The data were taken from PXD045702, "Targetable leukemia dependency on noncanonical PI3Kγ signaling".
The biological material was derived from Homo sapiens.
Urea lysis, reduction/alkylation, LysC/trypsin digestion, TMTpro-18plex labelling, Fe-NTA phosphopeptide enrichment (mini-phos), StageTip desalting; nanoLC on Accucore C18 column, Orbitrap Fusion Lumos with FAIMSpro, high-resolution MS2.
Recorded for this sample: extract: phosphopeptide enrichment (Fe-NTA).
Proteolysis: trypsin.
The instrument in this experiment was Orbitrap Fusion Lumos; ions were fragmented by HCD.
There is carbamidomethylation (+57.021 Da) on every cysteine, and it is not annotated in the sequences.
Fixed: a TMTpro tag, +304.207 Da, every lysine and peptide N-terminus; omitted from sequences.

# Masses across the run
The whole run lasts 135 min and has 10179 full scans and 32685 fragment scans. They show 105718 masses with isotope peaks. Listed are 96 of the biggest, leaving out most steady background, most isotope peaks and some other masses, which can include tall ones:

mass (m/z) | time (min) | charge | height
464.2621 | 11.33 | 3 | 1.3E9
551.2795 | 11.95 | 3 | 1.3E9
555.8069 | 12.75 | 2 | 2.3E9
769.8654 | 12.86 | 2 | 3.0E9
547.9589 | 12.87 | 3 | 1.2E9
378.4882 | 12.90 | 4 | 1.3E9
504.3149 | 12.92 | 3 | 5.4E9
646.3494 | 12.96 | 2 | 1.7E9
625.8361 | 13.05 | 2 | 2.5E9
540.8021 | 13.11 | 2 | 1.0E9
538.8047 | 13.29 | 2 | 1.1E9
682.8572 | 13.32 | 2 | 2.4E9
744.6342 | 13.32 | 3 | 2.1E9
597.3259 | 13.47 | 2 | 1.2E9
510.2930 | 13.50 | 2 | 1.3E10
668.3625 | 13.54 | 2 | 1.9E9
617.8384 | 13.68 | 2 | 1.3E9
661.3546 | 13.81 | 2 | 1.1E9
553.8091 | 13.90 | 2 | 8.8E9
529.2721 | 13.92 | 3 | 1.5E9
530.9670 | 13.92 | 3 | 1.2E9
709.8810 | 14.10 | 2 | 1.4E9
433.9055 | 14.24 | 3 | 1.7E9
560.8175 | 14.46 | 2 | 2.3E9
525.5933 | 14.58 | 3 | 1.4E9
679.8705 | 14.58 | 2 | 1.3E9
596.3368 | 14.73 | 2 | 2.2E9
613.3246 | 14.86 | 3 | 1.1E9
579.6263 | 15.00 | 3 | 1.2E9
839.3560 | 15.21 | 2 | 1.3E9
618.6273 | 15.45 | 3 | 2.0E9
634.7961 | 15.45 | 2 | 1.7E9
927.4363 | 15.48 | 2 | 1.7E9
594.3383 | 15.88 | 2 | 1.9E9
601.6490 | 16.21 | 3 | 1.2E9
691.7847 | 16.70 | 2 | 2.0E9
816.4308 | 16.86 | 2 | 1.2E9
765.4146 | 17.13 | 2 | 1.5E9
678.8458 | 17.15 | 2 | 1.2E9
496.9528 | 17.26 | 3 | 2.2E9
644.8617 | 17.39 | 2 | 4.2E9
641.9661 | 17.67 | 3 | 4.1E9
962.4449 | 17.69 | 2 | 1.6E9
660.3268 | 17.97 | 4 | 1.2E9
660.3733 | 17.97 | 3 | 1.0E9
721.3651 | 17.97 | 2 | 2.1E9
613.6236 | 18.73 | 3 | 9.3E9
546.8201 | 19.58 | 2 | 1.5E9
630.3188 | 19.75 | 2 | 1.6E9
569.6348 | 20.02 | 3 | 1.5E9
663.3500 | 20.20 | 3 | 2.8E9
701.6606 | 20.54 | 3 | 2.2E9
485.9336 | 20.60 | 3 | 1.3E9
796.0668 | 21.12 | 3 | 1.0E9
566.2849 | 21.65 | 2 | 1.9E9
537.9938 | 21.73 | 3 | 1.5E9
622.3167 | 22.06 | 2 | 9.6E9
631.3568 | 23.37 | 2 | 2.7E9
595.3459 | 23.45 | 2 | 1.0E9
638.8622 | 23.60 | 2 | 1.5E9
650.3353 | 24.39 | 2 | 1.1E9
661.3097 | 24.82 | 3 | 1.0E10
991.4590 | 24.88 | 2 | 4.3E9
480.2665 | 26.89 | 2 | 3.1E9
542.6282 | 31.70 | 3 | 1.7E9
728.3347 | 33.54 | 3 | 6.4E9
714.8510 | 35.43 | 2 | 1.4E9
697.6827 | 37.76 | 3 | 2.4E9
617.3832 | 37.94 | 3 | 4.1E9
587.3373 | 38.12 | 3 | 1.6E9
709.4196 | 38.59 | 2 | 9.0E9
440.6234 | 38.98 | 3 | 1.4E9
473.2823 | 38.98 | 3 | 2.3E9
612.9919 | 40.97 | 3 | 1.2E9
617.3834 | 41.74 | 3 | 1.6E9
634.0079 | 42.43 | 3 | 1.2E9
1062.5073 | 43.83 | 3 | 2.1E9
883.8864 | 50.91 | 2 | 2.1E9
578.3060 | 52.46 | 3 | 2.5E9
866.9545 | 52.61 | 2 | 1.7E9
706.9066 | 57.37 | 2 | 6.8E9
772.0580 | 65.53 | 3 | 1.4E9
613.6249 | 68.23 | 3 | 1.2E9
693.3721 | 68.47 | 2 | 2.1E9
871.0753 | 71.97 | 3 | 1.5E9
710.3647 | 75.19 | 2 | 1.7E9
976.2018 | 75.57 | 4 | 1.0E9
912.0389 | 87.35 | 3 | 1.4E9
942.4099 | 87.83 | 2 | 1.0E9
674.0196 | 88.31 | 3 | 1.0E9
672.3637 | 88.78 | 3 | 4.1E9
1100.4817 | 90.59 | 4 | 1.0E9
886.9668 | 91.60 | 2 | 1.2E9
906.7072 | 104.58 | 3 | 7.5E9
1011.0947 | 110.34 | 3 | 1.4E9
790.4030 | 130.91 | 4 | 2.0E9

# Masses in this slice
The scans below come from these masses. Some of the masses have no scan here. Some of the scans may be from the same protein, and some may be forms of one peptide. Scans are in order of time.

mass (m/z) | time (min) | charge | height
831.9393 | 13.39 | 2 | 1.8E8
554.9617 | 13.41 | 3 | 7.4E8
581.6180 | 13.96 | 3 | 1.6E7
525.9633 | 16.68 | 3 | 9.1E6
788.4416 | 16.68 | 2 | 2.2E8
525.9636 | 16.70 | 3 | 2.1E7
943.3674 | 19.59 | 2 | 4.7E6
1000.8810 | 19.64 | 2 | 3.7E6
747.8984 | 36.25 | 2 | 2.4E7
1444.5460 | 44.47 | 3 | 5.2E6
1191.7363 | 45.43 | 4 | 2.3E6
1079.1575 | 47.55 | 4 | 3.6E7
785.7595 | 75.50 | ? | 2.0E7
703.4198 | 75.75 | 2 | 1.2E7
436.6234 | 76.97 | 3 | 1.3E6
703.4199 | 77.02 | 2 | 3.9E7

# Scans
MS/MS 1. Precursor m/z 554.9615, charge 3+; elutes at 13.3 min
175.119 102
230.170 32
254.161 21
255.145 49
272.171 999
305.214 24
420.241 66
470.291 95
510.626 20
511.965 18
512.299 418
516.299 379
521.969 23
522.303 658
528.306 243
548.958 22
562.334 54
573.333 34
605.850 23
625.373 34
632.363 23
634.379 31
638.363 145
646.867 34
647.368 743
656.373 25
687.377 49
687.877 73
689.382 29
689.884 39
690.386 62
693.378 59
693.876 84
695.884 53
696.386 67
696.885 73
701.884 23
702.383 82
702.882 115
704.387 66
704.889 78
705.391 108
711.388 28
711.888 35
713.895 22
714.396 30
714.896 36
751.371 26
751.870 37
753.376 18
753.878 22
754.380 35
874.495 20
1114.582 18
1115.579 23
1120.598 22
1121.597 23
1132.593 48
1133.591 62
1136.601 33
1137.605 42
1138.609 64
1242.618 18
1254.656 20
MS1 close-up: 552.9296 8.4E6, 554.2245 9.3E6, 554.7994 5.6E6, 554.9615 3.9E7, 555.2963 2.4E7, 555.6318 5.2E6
Candidates, best first:
- DSKPSST(ph)PR (near certain)
Protein: Nucleophosmin (NPM1, P06748)
Peak annotations: y1 = 175.119 | y2-H2O = 254.161 | y2-NH3 = 255.145 | y2 = 272.171 | intact tag = 305.214 | b1 = 420.241 | b3²⁺ = 470.291 | prec-H3PO4³⁺ = 522.303 | prec-H2O³⁺ = 548.958 | b5²⁺ = 562.334 | y8-H3PO4²⁺ = 573.333 | b6²⁺ = 605.850 | b7-H3PO4²⁺ = 647.368

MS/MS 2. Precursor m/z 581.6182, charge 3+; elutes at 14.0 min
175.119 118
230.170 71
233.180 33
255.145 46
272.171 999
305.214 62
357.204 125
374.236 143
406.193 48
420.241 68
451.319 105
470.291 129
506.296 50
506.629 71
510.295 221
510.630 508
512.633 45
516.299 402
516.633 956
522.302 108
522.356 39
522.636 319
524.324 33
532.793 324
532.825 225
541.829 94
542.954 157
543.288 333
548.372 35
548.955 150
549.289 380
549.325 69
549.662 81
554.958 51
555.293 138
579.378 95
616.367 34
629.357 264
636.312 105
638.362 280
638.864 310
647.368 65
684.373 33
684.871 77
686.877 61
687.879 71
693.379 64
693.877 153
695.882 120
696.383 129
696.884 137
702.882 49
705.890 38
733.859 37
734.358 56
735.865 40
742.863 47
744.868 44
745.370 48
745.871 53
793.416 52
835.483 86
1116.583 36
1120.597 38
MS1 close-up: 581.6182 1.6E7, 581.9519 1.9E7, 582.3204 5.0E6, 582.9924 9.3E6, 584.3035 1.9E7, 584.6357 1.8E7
Candidates, best first:
- DSKPS(ph)ST(ph)PR (toss-up)
- DSKPSS(ph)T(ph)PR (long shot)
- DSKPS(ph)S(ph)TPR (long shot)
The fragments leave the site open.
Protein: Nucleophosmin (NPM1, P06748)
Peak annotations (best match): y1 = 175.119 | y2-NH3 = 255.145 | y2 = 272.171 | intact tag = 305.214 | b1 = 420.241 | b3²⁺ = 470.291 | b4-NH3²⁺ = 510.295 | prec-H3PO4³⁺ = 548.955 | b8-H3PO4²⁺ = 735.865

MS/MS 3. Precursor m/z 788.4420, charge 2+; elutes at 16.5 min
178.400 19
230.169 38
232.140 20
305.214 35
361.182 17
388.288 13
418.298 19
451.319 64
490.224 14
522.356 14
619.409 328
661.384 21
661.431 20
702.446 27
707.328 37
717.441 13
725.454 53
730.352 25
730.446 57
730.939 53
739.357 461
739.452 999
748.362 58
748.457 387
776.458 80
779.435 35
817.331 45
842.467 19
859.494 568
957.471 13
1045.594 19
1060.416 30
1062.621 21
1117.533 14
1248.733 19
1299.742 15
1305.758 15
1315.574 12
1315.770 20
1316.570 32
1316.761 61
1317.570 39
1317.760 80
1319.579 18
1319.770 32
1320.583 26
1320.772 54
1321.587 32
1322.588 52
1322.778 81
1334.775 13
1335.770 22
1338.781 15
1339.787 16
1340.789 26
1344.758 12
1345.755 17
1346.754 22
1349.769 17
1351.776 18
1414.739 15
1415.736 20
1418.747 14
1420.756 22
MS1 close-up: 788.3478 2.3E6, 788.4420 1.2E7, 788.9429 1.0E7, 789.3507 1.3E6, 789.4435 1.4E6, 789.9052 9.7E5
Candidates, best first:
- SIRDT(ph)PAK (near certain)
Protein: Nucleophosmin (NPM1, P06748)
Peak annotations: intact tag = 305.214 | y1 = 451.319 | y2 = 522.356 | y3 = 619.409 | b3 = 661.431 | y4-H3PO4 = 702.446 | prec-H3PO4²⁺ = 739.452 | a4 = 748.457 | b4 = 776.458 | prec-H2O²⁺ = 779.435 | b5-H3PO4 = 859.494 | b5 = 957.471

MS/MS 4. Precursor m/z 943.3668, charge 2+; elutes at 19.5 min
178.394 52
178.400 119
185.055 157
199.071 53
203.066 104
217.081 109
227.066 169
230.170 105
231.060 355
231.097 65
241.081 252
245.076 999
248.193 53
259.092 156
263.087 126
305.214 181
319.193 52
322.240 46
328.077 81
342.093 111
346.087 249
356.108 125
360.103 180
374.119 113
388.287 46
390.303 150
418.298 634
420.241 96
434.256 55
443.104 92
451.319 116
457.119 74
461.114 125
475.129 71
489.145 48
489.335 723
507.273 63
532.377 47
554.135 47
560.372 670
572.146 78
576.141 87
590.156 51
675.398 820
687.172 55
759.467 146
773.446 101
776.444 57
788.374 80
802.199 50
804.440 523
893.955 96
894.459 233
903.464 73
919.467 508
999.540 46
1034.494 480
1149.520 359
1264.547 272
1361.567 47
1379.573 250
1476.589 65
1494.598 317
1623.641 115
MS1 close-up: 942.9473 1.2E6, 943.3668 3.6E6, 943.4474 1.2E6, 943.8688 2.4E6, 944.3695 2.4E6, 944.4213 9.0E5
Candidates, best first:
- LAADEDDDDDDEED (near certain)
Protein: Nucleophosmin (NPM1, P06748)
Peak annotations: internal DD-CO = 203.066 | internal DD = 231.060 | internal EE-CO = 231.097 | internal EE-H2O = 241.081 | y2-H2O = 245.076 | internal EE = 259.092 | y2 = 263.087 | intact tag = 305.214 | internal DED-H2O = 342.093 | internal DDD = 346.087 | internal DED = 360.103 | y3-H2O = 374.119 | a1 = 390.303 | b1 = 418.298 | internal DDDD = 461.114 | internal DEDD = 475.129 | y4-H2O = 489.145 | b2 = 489.335 | a3 = 532.377 | b3 = 560.372 | b4 = 675.398 | a5 = 776.444 | b5 = 804.440 | b6 = 919.467 | b7 = 1034.494 | b8 = 1149.520 | b9 = 1264.547 | b10-H2O = 1361.567 | b10 = 1379.573 | b11-H2O = 1476.589 | b11 = 1494.598 | b12 = 1623.641

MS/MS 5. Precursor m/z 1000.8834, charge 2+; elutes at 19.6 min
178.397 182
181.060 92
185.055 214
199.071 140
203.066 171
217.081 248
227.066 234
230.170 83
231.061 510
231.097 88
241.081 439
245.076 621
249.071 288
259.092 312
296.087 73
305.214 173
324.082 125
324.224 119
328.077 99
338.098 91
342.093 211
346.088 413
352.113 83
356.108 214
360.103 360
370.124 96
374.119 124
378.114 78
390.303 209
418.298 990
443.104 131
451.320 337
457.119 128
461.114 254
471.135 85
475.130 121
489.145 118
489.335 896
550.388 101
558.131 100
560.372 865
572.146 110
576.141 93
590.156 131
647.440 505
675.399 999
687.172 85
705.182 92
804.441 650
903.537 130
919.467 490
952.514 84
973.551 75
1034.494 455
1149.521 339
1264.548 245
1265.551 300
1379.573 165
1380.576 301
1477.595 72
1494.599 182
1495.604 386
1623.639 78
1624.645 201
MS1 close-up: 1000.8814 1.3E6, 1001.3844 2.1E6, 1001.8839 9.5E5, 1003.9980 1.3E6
Compared with scan 4, this peptide measures about 115.03 Da heavier. The peaks in common include that scan's b5, b6, b7, b8, b9, b10, b11 and b12. Moved by the same mass: that scan's y2 to 378.114 (y3 here).
Candidates, best first:
- LAADEDDDDDDEEDD (near certain)
Protein: Nucleophosmin (NPM1, P06748)
Peak annotations: internal DE-CO = 217.081 | internal DE-H2O = 227.066 | y2-H2O = 231.061 | internal EE-CO = 231.097 | internal EE-H2O = 241.081 | internal DE = 245.076 | y2 = 249.071 | internal EE = 259.092 | intact tag = 305.214 | internal DDD = 346.088 | internal DEE-H2O = 356.108 | y3-H2O = 360.103 | internal DEE = 374.119 | y3 = 378.114 | a1 = 390.303 | b1 = 418.298 | internal DDDD = 461.114 | internal DEDD = 475.130 | y4-H2O = 489.145 | b2 = 489.335 | b3 = 560.372 | b4 = 675.399 | b5 = 804.441 | b6 = 919.467 | b7 = 1034.494 | b8 = 1149.521 | b9 = 1264.548 | b9 M+1 = 1265.551 | b10 = 1379.573 | b11 = 1494.599 | b12 = 1623.639

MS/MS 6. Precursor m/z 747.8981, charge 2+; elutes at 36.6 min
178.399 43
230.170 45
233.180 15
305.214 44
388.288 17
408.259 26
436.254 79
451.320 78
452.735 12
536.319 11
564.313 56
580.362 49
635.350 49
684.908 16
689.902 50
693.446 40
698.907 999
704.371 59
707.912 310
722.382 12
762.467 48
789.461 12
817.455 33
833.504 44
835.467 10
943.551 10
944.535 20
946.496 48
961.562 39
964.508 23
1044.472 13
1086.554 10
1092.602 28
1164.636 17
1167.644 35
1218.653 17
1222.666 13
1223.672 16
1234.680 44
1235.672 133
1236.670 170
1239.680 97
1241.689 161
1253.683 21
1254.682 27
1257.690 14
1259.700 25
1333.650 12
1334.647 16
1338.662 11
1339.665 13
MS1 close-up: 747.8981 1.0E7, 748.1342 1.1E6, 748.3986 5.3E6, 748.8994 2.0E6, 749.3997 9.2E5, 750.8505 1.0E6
Candidates, best first:
- MQAS(ph)IEK (near certain)
Protein: Nucleophosmin (NPM1, P06748)
Peak annotations: intact tag = 305.214 | a1 = 408.259 | b1 = 436.254 | y1 = 451.320 | a2 = 536.319 | b2 = 564.313 | y2 = 580.362 | b3 = 635.350 | y3 = 693.446 | prec-H3PO4²⁺ = 698.907 | b4-H3PO4 = 704.371 | y4-H3PO4 = 762.467 | b5-H3PO4 = 817.455 | y5-H3PO4 = 833.504 | b6-H3PO4 = 946.496 | y6-H3PO4 = 961.562 | b6 = 1044.472

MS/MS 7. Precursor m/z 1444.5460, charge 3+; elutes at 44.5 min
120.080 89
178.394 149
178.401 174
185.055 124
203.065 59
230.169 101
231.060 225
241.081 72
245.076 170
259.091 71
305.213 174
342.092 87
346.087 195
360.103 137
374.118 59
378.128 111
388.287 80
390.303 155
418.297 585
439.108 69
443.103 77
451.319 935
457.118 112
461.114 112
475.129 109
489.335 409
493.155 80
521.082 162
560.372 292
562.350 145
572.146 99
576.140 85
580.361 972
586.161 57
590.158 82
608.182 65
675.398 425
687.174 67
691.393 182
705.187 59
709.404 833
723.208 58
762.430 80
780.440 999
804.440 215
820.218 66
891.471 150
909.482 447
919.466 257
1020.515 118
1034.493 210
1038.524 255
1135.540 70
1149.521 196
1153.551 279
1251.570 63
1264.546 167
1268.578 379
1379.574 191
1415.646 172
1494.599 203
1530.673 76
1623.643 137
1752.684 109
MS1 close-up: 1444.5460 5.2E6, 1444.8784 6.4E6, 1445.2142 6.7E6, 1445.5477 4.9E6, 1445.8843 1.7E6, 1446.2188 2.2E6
Compared with scan 5, the neutral mass is about 2330.86 Da heavier. Recurring here: scan 5's b5, b6, b7, b8, b9, b10, b11 and b12.
Candidates, best first:
- LAADEDDDDDDEEDDDEDDDDDDFDDEEAEEK (near certain)
Protein: Nucleophosmin (NPM1, P06748)
Peak annotations: Imm-F = 120.080 | internal DD-CO = 203.065 | internal DD = 231.060 | internal EE-H2O = 241.081 | internal DE = 245.076 | internal EE = 259.091 | intact tag = 305.213 | internal DED-H2O = 342.092 | internal DDD = 346.087 | internal DED = 360.103 | internal DEE = 374.118 | internal DDF = 378.128 | a1 = 390.303 | b1 = 418.297 | y1 = 451.319 | internal DDDD = 461.114 | internal DEDD = 475.129 | b2 = 489.335 | internal DDDF = 493.155 | b3 = 560.372 | y2-H2O = 562.350 | y2 = 580.361 | b4 = 675.398 | y3-H2O = 691.393 | y3 = 709.404 | y4-H2O = 762.430 | y4 = 780.440 | b5 = 804.440 | y5-H2O = 891.471 | y5 = 909.482 | b6 = 919.466 | y6-H2O = 1020.515 | b7 = 1034.493 | y6 = 1038.524 | y7-H2O = 1135.540 | b8 = 1149.521 | y7 = 1153.551 | b9 = 1264.546 | y8 = 1268.578 | b10 = 1379.574 | y9 = 1415.646 | b11 = 1494.599 | y10 = 1530.673 | b12 = 1623.643 | b13 = 1752.684

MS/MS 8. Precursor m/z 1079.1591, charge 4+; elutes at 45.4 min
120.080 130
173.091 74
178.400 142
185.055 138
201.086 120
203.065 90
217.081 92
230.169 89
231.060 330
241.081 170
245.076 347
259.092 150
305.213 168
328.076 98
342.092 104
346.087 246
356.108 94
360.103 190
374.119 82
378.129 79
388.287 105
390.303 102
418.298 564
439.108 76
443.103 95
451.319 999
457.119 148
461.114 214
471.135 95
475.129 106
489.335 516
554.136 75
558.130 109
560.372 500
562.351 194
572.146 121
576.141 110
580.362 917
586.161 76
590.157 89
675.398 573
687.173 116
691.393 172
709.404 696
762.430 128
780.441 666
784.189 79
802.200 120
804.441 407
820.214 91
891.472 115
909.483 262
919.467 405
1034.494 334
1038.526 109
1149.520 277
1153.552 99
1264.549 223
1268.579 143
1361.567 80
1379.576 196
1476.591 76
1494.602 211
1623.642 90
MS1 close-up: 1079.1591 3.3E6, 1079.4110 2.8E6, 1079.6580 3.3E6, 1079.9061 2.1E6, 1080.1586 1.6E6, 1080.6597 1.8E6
Candidates, best first: unidentified

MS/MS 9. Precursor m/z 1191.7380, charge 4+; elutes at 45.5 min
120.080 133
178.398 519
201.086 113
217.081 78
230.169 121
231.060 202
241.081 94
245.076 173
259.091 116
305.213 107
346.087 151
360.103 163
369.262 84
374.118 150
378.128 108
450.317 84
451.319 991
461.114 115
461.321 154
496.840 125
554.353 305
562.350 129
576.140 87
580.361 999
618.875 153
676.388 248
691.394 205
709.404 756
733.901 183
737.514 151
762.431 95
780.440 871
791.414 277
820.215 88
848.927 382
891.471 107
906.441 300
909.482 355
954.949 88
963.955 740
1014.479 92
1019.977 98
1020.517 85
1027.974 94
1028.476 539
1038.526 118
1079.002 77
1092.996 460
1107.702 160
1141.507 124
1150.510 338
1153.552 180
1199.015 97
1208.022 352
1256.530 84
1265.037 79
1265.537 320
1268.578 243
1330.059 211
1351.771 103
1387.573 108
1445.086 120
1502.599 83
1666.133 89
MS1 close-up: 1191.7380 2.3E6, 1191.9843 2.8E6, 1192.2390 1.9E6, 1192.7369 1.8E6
Relative to scan 7, this peptide measures about 432.31 Da heavier. Recurring here: that scan's y1, y2, y3, y4, y5, y6, y7 and y8. Shifted by that mass: that scan's b4 to 1107.702 (b5 here), b6 to 1351.771 (b7 here).
Candidates, best first:
- KLAADEDDDDDDEEDDDEDDDDDDFDDEEAEEK (near certain)
Protein: Nucleophosmin (NPM1, P06748)
Peak annotations: Imm-F = 120.080 | internal EA = 201.086 | internal DE-CO = 217.081 | internal DD = 231.060 | internal EE-H2O = 241.081 | internal DE = 245.076 | internal EE = 259.091 | intact tag = 305.213 | internal DDD = 346.087 | internal DED = 360.103 | b1²⁺ = 369.262 | internal DEE = 374.118 | internal DDF = 378.128 | y1 = 451.319 | internal DDDD = 461.114 | b3²⁺ = 461.321 | b4²⁺ = 496.840 | b5²⁺ = 554.353 | y2-H2O = 562.350 | y2 = 580.361 | b6²⁺ = 618.875 | b7²⁺ = 676.388 | y3-H2O = 691.394 | y3 = 709.404 | b8²⁺ = 733.901 | b1 = 737.514 | y4-H2O = 762.431 | y4 = 780.440 | b9²⁺ = 791.414 | b10²⁺ = 848.927 | y5-H2O = 891.471 | b11²⁺ = 906.441 | y5 = 909.482 | b12-H2O²⁺ = 954.949 | b12²⁺ = 963.955 | y6-H2O = 1020.517 | b13²⁺ = 1028.476 | y6 = 1038.526 | b14²⁺ = 1092.996 | b5 = 1107.702 | b15-H2O²⁺ = 1141.507 | b15²⁺ = 1150.510 | y7 = 1153.552 | b16-H2O²⁺ = 1199.015 | b16²⁺ = 1208.022 | b17-H2O²⁺ = 1256.530 | b17²⁺ = 1265.537 | y8 = 1268.578 | b18²⁺ = 1330.059 | b7 = 1351.771 | b19²⁺ = 1387.573 | b20²⁺ = 1445.086 | b21²⁺ = 1502.599 | b24-H2O²⁺ = 1666.133

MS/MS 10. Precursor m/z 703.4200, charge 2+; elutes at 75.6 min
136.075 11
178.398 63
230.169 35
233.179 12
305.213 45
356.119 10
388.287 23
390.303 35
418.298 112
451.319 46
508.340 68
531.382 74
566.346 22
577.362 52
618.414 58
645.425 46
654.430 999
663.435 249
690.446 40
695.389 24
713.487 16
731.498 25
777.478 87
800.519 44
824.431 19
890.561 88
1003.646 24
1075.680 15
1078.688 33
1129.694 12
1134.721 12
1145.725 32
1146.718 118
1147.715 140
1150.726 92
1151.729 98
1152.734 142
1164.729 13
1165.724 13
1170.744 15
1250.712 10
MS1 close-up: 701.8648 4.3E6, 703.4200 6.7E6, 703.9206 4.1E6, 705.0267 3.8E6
Candidates, best first:
- LLSIS(ph)GK (likely)
- LLSLS(ph)GK (long shot)
The sequence fits with Ile and with Leu.
Protein: Nucleophosmin (NPM1, P06748) (or a close relative)
Peak annotations (best match): intact tag = 305.213 | a1 = 390.303 | b1 = 418.298 | y1 = 451.319 | y2 = 508.340 | b2 = 531.382 | y3-H3PO4 = 577.362 | b3 = 618.414 | prec-H3PO4²⁺ = 654.430 | y4-H3PO4 = 690.446 | b4-H2O = 713.487 | b4 = 731.498 | y5-H3PO4 = 777.478 | b5-H3PO4 = 800.519 | y6-H3PO4 = 890.561

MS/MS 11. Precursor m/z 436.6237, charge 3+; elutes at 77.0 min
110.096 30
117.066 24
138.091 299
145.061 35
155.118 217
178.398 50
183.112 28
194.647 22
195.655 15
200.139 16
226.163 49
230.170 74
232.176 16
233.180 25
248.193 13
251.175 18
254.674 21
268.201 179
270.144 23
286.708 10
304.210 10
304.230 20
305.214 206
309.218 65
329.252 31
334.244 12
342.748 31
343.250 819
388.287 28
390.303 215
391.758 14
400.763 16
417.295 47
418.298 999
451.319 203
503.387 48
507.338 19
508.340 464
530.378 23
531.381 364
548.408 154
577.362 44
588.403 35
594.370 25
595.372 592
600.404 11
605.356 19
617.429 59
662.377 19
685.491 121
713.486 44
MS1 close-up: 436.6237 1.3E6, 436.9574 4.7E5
Candidates, best first:
- LLS(-h2o)ISGK (likely)
- LLS(-h2o)LSGK (long shot)
The sequence fits with Ile and with Leu.
Protein: Nucleophosmin (NPM1, P06748) (or a close relative)
Peak annotations (best match): internal SG-CO = 117.066 | internal SG = 145.061 | internal LS(-h2o)-CO = 155.118 | internal LS(-h2o) = 183.112 | y1²⁺ = 226.163 | y2²⁺ = 254.674 | internal S(-h2o)IS = 270.144 | intact tag = 305.214 | a1 = 390.303 | b1 = 418.298 | y1 = 451.319 | a2 = 503.387 | y2 = 508.340 | b2 = 531.381 | y3-H2O = 577.362 | y3 = 595.372 | b3 = 600.404 | a4 = 685.491 | b4 = 713.486

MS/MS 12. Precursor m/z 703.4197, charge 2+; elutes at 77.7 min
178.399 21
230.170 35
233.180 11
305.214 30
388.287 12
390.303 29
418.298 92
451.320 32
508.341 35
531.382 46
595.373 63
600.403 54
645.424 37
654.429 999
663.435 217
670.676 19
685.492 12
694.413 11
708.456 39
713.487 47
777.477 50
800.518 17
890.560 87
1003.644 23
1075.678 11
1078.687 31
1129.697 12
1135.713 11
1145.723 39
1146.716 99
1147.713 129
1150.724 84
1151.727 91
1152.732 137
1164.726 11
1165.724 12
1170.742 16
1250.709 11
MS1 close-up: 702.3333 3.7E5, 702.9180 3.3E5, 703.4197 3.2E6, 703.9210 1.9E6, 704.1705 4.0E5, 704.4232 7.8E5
Candidates, best first:
- LLS(ph)ISGK (likely)
- LLS(ph)LSGK (long shot)
The sequence fits with Ile and with Leu.
Protein: Nucleophosmin (NPM1, P06748) (or a close relative)
Peak annotations (best match): intact tag = 305.214 | a1 = 390.303 | b1 = 418.298 | y1 = 451.320 | y2 = 508.341 | b2 = 531.382 | y3 = 595.373 | b3-H3PO4 = 600.403 | prec-H3PO4²⁺ = 654.429 | prec-H2O²⁺ = 694.413 | y4 = 708.456 | b4-H3PO4 = 713.487 | y5-H3PO4 = 777.477 | b5-H3PO4 = 800.518 | y6-H3PO4 = 890.560

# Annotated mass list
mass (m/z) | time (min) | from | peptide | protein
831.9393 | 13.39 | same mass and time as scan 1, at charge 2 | DSKPSST(ph)PR | NPM1
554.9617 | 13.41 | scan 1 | DSKPSST(ph)PR | NPM1
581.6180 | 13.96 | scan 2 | DSKPS(ph)ST(ph)PR (site uncertain) | NPM1
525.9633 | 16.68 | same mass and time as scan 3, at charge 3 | SIRDT(ph)PAK | NPM1
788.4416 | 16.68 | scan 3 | SIRDT(ph)PAK | NPM1
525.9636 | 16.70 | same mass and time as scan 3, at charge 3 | SIRDT(ph)PAK | NPM1
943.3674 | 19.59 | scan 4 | LAADEDDDDDDEED | NPM1
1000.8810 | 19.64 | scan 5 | LAADEDDDDDDEEDD | NPM1
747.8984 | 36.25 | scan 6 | MQAS(ph)IEK | NPM1
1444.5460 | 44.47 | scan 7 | LAADEDDDDDDEEDDDEDDDDDDFDDEEAEEK | NPM1
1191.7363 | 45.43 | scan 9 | KLAADEDDDDDDEEDDDEDDDDDDFDDEEAEEK | NPM1
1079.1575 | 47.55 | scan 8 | unknown | -
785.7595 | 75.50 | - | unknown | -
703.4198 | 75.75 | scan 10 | LLSIS(ph)GK (I or L uncertain) | NPM1 (or a close relative)
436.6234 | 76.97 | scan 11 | LLS(-h2o)ISGK (I or L uncertain) | NPM1 (or a close relative)
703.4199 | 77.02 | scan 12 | LLS(ph)ISGK (I or L uncertain) | NPM1 (or a close relative)

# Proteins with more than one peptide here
- Scans 1, 2, 3, 4, 5, 6, 7, 9, 10, 11 and 12: 8 peptides of Nucleophosmin (NPM1, P06748). These scans cover residues 135-141, 157-189, 195-202, 213-221 and 251-257 of its 294 residues. 1 of the peptides could also come from a close relative.